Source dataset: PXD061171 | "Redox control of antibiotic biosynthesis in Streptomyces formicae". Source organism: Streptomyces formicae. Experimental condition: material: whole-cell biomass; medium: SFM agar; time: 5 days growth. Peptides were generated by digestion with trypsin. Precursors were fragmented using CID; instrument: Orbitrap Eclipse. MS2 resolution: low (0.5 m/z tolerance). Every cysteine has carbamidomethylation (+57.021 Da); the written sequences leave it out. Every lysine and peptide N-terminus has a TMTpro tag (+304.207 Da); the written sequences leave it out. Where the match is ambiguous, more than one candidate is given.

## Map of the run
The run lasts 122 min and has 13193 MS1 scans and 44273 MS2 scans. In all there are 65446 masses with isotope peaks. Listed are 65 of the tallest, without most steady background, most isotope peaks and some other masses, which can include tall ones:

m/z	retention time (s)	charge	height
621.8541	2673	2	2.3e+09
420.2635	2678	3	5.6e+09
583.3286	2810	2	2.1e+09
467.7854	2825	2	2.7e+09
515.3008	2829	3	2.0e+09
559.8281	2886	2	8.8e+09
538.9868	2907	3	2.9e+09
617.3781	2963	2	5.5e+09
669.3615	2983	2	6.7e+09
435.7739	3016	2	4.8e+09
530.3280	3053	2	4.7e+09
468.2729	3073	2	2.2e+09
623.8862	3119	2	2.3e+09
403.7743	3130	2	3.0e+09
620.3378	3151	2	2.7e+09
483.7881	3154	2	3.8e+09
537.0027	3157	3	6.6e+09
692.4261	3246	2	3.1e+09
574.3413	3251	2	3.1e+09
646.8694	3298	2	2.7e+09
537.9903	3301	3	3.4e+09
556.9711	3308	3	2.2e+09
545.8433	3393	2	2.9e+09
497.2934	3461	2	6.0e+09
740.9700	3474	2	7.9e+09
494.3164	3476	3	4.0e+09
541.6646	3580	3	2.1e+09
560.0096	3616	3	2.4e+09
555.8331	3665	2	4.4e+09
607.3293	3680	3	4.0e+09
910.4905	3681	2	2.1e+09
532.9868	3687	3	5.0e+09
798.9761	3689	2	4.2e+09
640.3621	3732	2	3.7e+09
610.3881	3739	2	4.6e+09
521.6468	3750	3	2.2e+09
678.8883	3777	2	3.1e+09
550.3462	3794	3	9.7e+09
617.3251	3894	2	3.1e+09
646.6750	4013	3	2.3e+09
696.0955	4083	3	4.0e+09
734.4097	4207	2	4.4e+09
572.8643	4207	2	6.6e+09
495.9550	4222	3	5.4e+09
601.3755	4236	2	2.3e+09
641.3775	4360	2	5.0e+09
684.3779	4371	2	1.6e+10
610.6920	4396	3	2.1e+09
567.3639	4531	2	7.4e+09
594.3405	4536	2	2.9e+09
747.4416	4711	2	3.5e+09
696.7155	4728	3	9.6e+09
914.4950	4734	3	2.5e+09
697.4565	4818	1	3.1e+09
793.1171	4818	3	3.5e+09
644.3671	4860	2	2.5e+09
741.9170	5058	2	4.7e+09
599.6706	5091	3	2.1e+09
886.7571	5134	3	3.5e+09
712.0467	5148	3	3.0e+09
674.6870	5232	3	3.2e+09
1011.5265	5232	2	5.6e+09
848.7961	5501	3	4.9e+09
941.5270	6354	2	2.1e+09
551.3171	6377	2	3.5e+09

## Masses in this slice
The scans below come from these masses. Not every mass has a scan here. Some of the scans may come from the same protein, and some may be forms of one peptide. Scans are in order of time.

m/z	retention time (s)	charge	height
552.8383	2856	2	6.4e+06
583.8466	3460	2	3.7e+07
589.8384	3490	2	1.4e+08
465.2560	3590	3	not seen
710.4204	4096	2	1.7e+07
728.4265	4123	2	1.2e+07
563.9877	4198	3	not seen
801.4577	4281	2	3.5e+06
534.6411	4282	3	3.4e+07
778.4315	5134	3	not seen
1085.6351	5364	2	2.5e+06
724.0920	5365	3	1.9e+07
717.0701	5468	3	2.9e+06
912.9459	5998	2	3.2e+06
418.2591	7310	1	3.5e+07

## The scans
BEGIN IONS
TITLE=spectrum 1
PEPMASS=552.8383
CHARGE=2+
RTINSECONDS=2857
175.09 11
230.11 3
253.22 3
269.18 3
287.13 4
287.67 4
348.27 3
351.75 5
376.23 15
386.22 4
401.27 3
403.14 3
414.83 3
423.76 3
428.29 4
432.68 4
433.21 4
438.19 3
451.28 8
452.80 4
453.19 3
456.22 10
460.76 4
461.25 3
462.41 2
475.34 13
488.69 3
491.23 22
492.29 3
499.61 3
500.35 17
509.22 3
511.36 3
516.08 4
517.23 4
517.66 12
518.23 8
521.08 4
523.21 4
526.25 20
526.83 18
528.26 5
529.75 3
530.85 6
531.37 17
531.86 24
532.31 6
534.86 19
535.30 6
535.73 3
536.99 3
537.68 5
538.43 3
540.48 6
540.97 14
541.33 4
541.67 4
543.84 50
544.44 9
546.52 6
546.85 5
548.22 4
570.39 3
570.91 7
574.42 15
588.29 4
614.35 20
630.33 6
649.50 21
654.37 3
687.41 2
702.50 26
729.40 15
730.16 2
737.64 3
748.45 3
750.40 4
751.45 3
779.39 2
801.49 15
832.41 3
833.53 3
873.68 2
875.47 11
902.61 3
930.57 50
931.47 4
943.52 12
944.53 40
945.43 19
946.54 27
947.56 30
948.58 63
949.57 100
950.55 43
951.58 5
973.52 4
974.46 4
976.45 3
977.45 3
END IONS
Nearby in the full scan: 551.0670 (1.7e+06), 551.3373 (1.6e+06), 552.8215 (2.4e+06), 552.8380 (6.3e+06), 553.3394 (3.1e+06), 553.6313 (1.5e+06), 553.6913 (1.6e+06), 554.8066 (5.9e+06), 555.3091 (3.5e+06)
Peptide: AVVQVER
Probability correct: 98%
Protein: Long-chain-fatty-acid--CoA ligase (KY5_7433, A0A291QL60)
What each peak is:
| m/z | ion |
|---|---|
| 175.09 | y1 |
| 287.13 | y2-NH3 |
| 348.27 | a1 |
| 376.23 | b1 |
| 386.22 | y3-NH3 |
| 475.34 | b2 |
| 531.37 | y4 |
| 543.84 | parent-H2O++ |
| 574.42 | b3 |
| 630.33 | y5 |
| 702.50 | b4 |
| 729.40 | y6 |
| 801.49 | b5 |
| 930.57 | b6 |
| 931.47 | b6 isotope |

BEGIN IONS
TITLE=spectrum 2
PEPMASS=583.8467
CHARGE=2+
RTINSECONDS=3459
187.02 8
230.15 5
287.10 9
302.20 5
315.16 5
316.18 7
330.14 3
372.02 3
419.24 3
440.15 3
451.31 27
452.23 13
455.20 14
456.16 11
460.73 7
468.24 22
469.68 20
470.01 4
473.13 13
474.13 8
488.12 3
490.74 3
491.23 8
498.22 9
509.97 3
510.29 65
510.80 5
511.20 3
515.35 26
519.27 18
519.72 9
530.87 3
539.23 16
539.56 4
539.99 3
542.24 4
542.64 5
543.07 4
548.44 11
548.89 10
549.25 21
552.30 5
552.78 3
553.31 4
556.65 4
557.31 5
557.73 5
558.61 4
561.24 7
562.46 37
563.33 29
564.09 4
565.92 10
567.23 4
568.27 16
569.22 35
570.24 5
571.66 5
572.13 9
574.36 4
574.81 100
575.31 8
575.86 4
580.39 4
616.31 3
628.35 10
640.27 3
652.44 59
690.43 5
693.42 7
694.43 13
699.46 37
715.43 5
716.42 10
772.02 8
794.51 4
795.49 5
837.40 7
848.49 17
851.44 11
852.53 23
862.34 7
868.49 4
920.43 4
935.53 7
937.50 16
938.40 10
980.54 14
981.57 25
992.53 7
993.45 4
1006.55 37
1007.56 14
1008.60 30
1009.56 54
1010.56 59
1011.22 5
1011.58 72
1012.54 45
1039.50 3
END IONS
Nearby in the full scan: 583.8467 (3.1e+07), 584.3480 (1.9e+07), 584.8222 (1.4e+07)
Peptide: YAIPVSGR
Probability correct: 99%
Protein: Putative Arylesterase-related (KY5_8008c, A0A291QNB7)
What each peak is:
| m/z | ion |
|---|---|
| 302.20 | y3-NH3 |
| 468.24 | b1 |
| 515.35 | y5 |
| 539.23 | b2 |
| 574.81 | parent-H2O++ |
| 628.35 | y6 |
| 652.44 | b3 |
| 699.46 | y7 |
| 848.49 | b5 |
| 935.53 | b6 |
| 992.53 | b7 |
| 993.45 | b7 isotope |

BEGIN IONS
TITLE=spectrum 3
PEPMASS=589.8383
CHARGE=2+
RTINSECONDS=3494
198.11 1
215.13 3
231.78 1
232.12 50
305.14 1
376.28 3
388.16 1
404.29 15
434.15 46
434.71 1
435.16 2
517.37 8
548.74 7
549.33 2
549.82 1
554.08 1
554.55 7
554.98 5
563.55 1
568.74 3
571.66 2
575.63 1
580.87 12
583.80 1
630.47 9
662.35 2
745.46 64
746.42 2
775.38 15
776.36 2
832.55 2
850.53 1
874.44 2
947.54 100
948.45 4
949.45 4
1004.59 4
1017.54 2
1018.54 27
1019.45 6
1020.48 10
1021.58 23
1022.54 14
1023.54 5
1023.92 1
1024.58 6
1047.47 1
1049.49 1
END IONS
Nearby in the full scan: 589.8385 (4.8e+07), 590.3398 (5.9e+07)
Peptide: VLIDSDGR
Probability correct: 99%
Protein: N-acylneuraminate cytidylyltransferase (KY5_4997, A0A291QF02)
What each peak is:
| m/z | ion |
|---|---|
| 215.13 | y2-NH3 |
| 232.12 | y2 |
| 376.28 | a1 |
| 404.29 | b1 |
| 434.15 | y4 |
| 517.37 | b2 |
| 549.33 | y5 |
| 580.87 | parent-H2O++ |
| 630.47 | b3 |
| 662.35 | y6 |
| 745.46 | b4 |
| 746.42 | b4 isotope |
| 775.38 | y7 |
| 776.36 | y7 isotope |
| 832.55 | b5 |
| 947.54 | b6 |
| 948.45 | b6 isotope |
| 1004.59 | b7 |

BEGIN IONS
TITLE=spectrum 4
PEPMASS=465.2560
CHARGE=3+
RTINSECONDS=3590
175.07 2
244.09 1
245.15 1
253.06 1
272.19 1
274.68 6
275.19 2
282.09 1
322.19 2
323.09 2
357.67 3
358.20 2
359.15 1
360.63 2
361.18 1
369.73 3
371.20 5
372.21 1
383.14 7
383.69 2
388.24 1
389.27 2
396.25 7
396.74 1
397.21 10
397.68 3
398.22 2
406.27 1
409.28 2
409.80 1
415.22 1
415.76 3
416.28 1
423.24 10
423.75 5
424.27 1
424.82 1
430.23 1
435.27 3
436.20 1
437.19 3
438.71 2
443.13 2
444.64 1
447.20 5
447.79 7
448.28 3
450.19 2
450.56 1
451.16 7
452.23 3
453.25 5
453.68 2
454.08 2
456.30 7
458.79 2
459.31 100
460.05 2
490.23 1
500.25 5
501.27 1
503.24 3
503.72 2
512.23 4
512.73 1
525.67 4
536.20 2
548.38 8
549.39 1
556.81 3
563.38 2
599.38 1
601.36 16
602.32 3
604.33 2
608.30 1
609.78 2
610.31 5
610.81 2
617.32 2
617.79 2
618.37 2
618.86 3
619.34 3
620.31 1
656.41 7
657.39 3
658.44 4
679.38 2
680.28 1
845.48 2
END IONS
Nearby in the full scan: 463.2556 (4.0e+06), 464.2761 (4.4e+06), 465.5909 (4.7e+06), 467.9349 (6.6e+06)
Peptide: FFGHTEPVR
Probability correct: 99%
Protein: N-acylneuraminate cytidylyltransferase (KY5_4997, A0A291QF02)
What each peak is:
| m/z | ion |
|---|---|
| 369.73 | y6++ |
| 371.20 | y3 |
| 372.21 | y3 isotope |
| 397.21 | b4++ |
| 447.79 | b5++ |
| 459.31 | parent-H2O+++ |
| 500.25 | y4 |
| 501.27 | y4 isotope |
| 601.36 | y5 |
| 602.32 | y5 isotope |
| 610.31 | b8++ |
| 656.41 | b3 |
| 657.39 | b3 isotope |

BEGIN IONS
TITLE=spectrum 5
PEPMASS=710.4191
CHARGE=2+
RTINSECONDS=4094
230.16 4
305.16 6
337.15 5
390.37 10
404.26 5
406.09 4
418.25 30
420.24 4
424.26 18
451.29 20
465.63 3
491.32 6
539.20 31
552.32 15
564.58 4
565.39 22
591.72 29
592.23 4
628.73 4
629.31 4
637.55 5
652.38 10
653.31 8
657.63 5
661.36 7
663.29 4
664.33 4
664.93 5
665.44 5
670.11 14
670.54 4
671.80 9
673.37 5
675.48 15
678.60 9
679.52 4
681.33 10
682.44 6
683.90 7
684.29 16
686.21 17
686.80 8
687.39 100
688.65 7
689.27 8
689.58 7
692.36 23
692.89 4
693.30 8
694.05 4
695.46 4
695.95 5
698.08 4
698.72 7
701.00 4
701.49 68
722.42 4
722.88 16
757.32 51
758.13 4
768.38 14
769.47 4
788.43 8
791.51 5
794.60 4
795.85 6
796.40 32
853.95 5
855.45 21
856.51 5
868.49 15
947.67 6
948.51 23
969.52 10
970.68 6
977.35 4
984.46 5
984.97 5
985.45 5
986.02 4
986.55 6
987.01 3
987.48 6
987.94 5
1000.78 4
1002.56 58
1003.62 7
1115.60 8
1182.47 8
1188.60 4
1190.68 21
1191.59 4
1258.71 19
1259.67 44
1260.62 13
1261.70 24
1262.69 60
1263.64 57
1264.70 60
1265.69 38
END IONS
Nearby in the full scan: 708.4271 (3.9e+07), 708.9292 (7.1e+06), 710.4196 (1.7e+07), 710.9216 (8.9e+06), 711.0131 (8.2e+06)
Peptide: LFSSETK
Probability correct: 99%
Protein: Transcription-repair-coupling factor (mfd, A0A291QA05)
What each peak is:
| m/z | ion |
|---|---|
| 390.37 | a1 |
| 418.25 | b1 |
| 451.29 | y1 |
| 552.32 | y2 |
| 565.39 | b2 |
| 652.38 | b3 |
| 681.33 | y3 |
| 701.49 | parent-H2O++ |
| 768.38 | y4 |
| 769.47 | y4 isotope |
| 855.45 | y5 |
| 856.51 | y5 isotope |
| 868.49 | b5 |
| 969.52 | b6 |
| 970.68 | b6 isotope |
| 984.46 | y6-H2O |
| 1002.56 | y6 |
| 1003.62 | y6 isotope |

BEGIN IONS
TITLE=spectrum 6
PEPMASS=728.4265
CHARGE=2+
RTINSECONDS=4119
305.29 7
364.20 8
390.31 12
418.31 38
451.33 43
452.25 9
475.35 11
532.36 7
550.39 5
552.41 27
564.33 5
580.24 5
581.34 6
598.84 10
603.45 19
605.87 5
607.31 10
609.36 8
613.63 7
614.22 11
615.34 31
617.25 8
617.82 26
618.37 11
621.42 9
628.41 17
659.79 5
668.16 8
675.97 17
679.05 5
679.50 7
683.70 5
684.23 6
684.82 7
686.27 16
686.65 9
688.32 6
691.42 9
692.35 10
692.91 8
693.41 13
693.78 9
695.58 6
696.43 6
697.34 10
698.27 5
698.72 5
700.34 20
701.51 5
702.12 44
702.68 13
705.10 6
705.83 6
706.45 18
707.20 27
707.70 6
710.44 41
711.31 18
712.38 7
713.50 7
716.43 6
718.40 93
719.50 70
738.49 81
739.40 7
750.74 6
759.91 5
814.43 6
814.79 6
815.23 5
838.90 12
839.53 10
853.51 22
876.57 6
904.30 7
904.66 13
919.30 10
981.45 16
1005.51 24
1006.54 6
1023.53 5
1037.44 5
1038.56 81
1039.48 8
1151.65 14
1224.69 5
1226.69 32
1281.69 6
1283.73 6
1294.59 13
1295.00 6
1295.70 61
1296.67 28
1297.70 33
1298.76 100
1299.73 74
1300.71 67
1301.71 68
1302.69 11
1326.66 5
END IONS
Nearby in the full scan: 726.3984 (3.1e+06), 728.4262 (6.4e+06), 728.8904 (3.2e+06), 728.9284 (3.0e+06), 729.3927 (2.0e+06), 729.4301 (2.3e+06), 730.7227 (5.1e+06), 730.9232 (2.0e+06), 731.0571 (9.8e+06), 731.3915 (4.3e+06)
Peptide: LGGADWTK
Probability correct: 99%
Protein: Transcription-repair-coupling factor (mfd, A0A291QA05)
What each peak is:
| m/z | ion |
|---|---|
| 390.31 | a1 |
| 418.31 | b1 |
| 451.33 | y1 |
| 452.25 | y1 isotope |
| 475.35 | b2 |
| 532.36 | b3 |
| 552.41 | y2 |
| 603.45 | b4 |
| 700.34 | b5-H2O |
| 701.51 | b5-H2O isotope |
| 718.40 | b5 |
| 738.49 | y3 |
| 739.40 | y3 isotope |
| 853.51 | y4 |
| 981.45 | y6 |
| 1005.51 | b7 |
| 1006.54 | b7 isotope |
| 1038.56 | y7 |
| 1039.48 | y7 isotope |

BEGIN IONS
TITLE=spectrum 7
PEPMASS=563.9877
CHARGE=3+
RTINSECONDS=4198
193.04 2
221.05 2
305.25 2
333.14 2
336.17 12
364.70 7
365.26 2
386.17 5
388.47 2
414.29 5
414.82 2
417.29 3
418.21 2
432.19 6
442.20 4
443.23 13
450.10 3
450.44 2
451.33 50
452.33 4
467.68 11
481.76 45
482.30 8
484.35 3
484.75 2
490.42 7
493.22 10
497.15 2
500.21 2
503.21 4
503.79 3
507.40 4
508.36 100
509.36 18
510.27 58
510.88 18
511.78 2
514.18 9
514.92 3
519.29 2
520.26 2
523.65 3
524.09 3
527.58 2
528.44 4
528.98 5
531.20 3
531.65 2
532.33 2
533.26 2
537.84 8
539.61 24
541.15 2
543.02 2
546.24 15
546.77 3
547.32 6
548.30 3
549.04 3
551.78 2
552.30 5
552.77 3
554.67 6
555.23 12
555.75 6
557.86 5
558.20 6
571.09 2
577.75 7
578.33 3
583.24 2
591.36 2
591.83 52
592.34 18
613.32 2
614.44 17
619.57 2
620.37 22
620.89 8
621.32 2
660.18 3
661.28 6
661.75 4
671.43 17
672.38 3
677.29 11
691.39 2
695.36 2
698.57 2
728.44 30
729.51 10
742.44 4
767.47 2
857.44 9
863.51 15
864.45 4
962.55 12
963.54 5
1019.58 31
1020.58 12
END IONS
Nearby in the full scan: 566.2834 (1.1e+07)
Peptide: LICGDVGYGK
Probability correct: 99%
Protein: Transcription-repair-coupling factor (mfd, A0A291QA05)
What each peak is:
| m/z | ion |
|---|---|
| 336.17 | y3++ |
| 414.29 | y5++ |
| 451.33 | y1 |
| 452.33 | y1 isotope |
| 481.76 | b6++ |
| 508.36 | y2 |
| 509.36 | y2 isotope |
| 510.27 | b7++ |
| 591.83 | b8++ |
| 620.37 | b9++ |
| 671.43 | y3 |
| 672.38 | y3 isotope |
| 691.39 | b3 |
| 728.44 | y4 |
| 729.51 | y4 isotope |
| 863.51 | b5 |
| 864.45 | b5 isotope |
| 962.55 | b6 |
| 963.54 | b6 isotope |
| 1019.58 | b7 |
| 1020.58 | b7 isotope |

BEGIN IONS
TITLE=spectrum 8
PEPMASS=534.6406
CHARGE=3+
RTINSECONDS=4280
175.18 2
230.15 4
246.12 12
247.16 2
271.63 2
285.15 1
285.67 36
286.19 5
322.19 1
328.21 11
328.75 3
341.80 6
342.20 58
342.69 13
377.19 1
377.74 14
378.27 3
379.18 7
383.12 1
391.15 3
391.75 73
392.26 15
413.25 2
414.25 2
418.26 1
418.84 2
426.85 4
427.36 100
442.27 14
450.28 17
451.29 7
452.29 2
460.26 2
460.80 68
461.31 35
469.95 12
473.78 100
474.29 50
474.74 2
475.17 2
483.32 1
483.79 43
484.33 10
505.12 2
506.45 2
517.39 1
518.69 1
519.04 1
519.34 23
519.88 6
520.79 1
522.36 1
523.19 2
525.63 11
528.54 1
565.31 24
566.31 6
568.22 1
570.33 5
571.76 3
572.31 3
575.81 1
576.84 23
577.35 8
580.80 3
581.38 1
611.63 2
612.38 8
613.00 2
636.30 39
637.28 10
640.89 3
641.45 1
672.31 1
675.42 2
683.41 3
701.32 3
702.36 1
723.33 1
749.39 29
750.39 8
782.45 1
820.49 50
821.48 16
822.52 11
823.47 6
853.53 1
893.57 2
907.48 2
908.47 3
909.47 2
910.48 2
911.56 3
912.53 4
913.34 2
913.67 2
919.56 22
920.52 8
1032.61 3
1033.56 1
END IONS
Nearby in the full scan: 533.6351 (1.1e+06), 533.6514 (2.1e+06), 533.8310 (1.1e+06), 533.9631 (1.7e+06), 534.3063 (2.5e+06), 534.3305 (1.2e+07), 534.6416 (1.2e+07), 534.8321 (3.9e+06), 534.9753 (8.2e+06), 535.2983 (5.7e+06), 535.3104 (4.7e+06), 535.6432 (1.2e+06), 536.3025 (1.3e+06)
Peptide: HQLVALADAGFR
Probability correct: 99%
Protein: Epoxide hydrolase (KY5_4343c, A0A291QCD1)
What each peak is:
| m/z | ion |
|---|---|
| 285.67 | b2++ |
| 342.20 | b3++ |
| 379.18 | y3 |
| 391.75 | b4++ |
| 414.25 | a1 |
| 427.36 | b5++ |
| 442.27 | b1 |
| 450.28 | y4 |
| 483.79 | b6++ |
| 519.34 | b7++ |
| 565.31 | y5 |
| 566.31 | y5 isotope |
| 570.33 | b2 |
| 576.84 | b8++ |
| 580.80 | y11++ |
| 612.38 | b9++ |
| 636.30 | y6 |
| 637.28 | y6 isotope |
| 640.89 | b10++ |
| 683.41 | b3 |
| 749.39 | y7 |
| 750.39 | y7 isotope |
| 820.49 | y8 |
| 821.48 | y8 isotope |
| 919.56 | y9 |
| 920.52 | y9 isotope |
| 1032.61 | y10 |
| 1033.56 | y10 isotope |

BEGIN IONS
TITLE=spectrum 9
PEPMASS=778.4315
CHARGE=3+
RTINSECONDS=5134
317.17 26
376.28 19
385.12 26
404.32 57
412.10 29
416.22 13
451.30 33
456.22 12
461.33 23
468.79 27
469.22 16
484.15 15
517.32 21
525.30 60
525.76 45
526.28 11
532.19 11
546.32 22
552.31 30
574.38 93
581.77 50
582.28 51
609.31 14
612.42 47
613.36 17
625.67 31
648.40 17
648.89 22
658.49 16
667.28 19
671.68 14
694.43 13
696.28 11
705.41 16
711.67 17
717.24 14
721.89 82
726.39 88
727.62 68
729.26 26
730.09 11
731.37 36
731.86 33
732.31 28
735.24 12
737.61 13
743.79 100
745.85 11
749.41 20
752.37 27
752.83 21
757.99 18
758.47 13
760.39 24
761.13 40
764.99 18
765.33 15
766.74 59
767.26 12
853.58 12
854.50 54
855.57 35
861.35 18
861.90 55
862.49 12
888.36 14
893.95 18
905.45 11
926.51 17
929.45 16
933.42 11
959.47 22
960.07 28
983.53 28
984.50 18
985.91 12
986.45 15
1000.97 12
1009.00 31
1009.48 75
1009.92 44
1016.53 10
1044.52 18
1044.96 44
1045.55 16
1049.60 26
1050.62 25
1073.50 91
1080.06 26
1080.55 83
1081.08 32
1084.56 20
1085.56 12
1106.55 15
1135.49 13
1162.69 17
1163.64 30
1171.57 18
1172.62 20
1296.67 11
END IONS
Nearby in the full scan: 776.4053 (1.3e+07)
Peptide: SGLNM(+15.99)LILSTEQNPVVAAR
Probability correct: 90%
Protein: N-acylneuraminate cytidylyltransferase (KY5_4997, A0A291QF02)
What each peak is:
| m/z | ion |
|---|---|
| 317.17 | y3 |
| 416.22 | y4 |
| 612.42 | y6 |
| 613.36 | y6 isotope |
| 625.67 | b9++ |
| 658.49 | b4-H2O |
| 726.39 | y7 |
| 731.37 | b11-H2O++ |
| 854.50 | y8 |
| 855.57 | y8 isotope |
| 861.90 | b13++ |
| 959.47 | b15++ |
| 983.53 | y9 |
| 984.50 | y9 isotope |
| 1009.48 | b16++ |
| 1044.96 | b17++ |
| 1049.60 | b7 |
| 1080.55 | b18++ |
| 1084.56 | y10 |
| 1085.56 | y10 isotope |
| 1162.69 | b8 |
| 1171.57 | y11 |

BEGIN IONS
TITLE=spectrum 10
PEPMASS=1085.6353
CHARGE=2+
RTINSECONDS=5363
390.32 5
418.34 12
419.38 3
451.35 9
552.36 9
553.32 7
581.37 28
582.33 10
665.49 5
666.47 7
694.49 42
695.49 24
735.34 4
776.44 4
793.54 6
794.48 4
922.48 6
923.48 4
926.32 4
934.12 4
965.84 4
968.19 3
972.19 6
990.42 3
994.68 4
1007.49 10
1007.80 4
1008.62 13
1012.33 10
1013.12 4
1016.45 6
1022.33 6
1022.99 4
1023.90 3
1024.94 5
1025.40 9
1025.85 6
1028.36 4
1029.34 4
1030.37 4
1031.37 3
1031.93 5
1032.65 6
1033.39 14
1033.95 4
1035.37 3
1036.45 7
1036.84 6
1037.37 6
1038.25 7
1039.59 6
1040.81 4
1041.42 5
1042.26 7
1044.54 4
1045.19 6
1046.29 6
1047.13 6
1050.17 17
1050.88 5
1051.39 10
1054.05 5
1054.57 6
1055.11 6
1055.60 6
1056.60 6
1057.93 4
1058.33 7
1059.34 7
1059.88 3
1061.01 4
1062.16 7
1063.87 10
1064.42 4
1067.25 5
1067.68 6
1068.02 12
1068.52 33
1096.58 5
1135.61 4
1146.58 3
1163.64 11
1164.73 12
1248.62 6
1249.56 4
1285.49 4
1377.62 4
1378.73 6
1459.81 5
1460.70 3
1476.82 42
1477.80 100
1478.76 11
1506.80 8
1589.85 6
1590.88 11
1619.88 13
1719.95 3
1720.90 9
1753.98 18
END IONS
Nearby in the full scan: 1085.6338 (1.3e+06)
Peptide: LYIPTDQLEQITK
Probability correct: 99%
Protein: Transcription-repair-coupling factor (mfd, A0A291QA05)
What each peak is:
| m/z | ion |
|---|---|
| 390.32 | a1 |
| 418.34 | b1 |
| 419.38 | b1 isotope |
| 451.35 | y1 |
| 552.36 | y2 |
| 581.37 | b2 |
| 582.33 | b2 isotope |
| 665.49 | y3 |
| 666.47 | a3 |
| 694.49 | b3 |
| 695.49 | b3 isotope |
| 793.54 | y4 |
| 922.48 | y5 |
| 923.48 | y5 isotope |
| 1007.49 | b6 |
| 1135.61 | b7 |
| 1163.64 | y7 |
| 1459.81 | y10-NH3 |
| 1460.70 | y10-NH3 isotope |
| 1476.82 | y10 |
| 1477.80 | a10 |
| 1589.85 | y11 |
| 1590.88 | a11 |
| 1719.95 | b12 |

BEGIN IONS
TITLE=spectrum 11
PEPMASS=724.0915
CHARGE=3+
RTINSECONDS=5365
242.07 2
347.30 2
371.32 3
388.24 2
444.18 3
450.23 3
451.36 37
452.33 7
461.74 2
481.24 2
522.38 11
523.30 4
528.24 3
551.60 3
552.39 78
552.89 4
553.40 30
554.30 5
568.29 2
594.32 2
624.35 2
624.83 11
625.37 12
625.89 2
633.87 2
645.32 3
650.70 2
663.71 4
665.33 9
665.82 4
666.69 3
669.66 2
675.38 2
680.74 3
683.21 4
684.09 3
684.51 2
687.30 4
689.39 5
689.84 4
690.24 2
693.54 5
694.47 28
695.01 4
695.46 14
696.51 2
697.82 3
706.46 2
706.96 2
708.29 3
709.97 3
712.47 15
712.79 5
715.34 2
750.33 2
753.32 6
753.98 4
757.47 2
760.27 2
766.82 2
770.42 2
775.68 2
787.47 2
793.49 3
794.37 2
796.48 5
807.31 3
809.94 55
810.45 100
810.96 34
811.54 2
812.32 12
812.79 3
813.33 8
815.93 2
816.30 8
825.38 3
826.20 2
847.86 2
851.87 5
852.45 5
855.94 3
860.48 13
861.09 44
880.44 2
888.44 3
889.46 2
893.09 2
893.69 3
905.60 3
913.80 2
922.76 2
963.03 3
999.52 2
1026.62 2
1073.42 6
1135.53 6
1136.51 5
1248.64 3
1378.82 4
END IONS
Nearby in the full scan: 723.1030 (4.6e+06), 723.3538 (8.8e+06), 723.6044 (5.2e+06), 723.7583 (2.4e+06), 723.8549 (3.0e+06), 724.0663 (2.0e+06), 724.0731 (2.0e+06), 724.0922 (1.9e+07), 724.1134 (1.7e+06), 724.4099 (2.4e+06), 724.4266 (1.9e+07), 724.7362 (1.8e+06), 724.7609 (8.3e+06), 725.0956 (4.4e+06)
Same neutral mass as scan 10, at another charge and at about the same time. Shared peaks include scan 10's b3, y1, y2, y3 and y4.
Peptide: LYIPTDQLEQITK
Probability correct: 99%
Protein: Transcription-repair-coupling factor (mfd, A0A291QA05)
What each peak is:
| m/z | ion |
|---|---|
| 451.36 | y1 |
| 452.33 | y1 isotope |
| 552.39 | y2 |
| 568.29 | b7++ |
| 624.83 | b8++ |
| 665.33 | y3 |
| 689.39 | b9++ |
| 694.47 | b3 |
| 793.49 | y4 |
| 794.37 | y4 isotope |
| 810.45 | b11++ |
| 860.48 | b12++ |
| 1248.64 | b8 |

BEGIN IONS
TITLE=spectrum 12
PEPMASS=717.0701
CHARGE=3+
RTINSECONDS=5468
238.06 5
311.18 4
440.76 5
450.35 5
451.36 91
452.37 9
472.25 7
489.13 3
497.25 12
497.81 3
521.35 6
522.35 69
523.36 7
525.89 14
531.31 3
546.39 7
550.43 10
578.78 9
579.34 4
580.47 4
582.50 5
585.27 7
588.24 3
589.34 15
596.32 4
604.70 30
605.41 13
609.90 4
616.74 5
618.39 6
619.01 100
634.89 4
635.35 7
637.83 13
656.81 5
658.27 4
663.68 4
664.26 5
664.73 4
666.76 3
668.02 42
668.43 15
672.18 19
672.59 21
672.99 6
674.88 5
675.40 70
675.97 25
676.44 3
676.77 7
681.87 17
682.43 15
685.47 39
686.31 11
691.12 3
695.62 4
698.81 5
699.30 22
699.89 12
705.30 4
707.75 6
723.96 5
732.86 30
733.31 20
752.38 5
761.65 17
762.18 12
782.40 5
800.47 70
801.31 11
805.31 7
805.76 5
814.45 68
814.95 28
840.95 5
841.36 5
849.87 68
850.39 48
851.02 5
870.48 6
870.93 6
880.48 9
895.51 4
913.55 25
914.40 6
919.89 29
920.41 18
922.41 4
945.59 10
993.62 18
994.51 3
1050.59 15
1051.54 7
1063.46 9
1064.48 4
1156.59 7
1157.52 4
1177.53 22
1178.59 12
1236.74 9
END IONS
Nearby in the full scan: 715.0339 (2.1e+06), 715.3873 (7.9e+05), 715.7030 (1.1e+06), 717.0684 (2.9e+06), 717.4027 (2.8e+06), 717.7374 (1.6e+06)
Peptide: not identified

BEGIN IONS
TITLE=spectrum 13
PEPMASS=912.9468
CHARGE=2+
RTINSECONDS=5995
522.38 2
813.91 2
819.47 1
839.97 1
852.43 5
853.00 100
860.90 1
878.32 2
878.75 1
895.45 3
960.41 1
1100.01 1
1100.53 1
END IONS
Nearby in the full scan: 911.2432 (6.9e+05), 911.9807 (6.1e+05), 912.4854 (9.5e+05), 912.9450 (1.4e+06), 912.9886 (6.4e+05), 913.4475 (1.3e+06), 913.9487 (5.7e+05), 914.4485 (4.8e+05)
Peptide: unidentified

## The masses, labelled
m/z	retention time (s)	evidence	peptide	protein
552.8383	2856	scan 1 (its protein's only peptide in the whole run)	AVVQVER	Long-chain-fatty-acid--CoA ligase (A0A291QL60) (rests on one peptide)
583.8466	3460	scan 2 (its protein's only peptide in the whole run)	YAIPVSGR	Putative Arylesterase-related (A0A291QNB7) (rests on one peptide)
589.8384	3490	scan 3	VLIDSDGR	N-acylneuraminate cytidylyltransferase (A0A291QF02)
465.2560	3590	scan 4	FFGHTEPVR	N-acylneuraminate cytidylyltransferase (A0A291QF02)
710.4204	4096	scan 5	LFSSETK	mfd
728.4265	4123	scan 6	LGGADWTK	mfd
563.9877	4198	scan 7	LICGDVGYGK	mfd
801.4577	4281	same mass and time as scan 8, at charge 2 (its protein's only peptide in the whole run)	HQLVALADAGFR	Epoxide hydrolase (A0A291QCD1) (rests on one peptide)
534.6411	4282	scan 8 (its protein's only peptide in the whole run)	HQLVALADAGFR	Epoxide hydrolase (A0A291QCD1) (rests on one peptide)
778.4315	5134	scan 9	SGLNM(+15.99)LILSTEQNPVVAAR	N-acylneuraminate cytidylyltransferase (A0A291QF02)
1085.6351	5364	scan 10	LYIPTDQLEQITK	mfd
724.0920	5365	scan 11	LYIPTDQLEQITK	mfd
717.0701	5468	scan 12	no label	-
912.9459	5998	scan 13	no label	-
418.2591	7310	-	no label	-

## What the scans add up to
- Scans 3, 4 and 9: 3 peptides of N-acylneuraminate cytidylyltransferase (KY5_4997, A0A291QF02). These scans cover residues 235-243, 298-305 and 324-342 of its 438 residues.
- Scans 5, 6, 7, 10 and 11: 4 peptides of Transcription-repair-coupling factor (mfd, A0A291QA05). These scans cover residues 547-559, 571-578, 651-660 and 739-745 of its 1176 residues.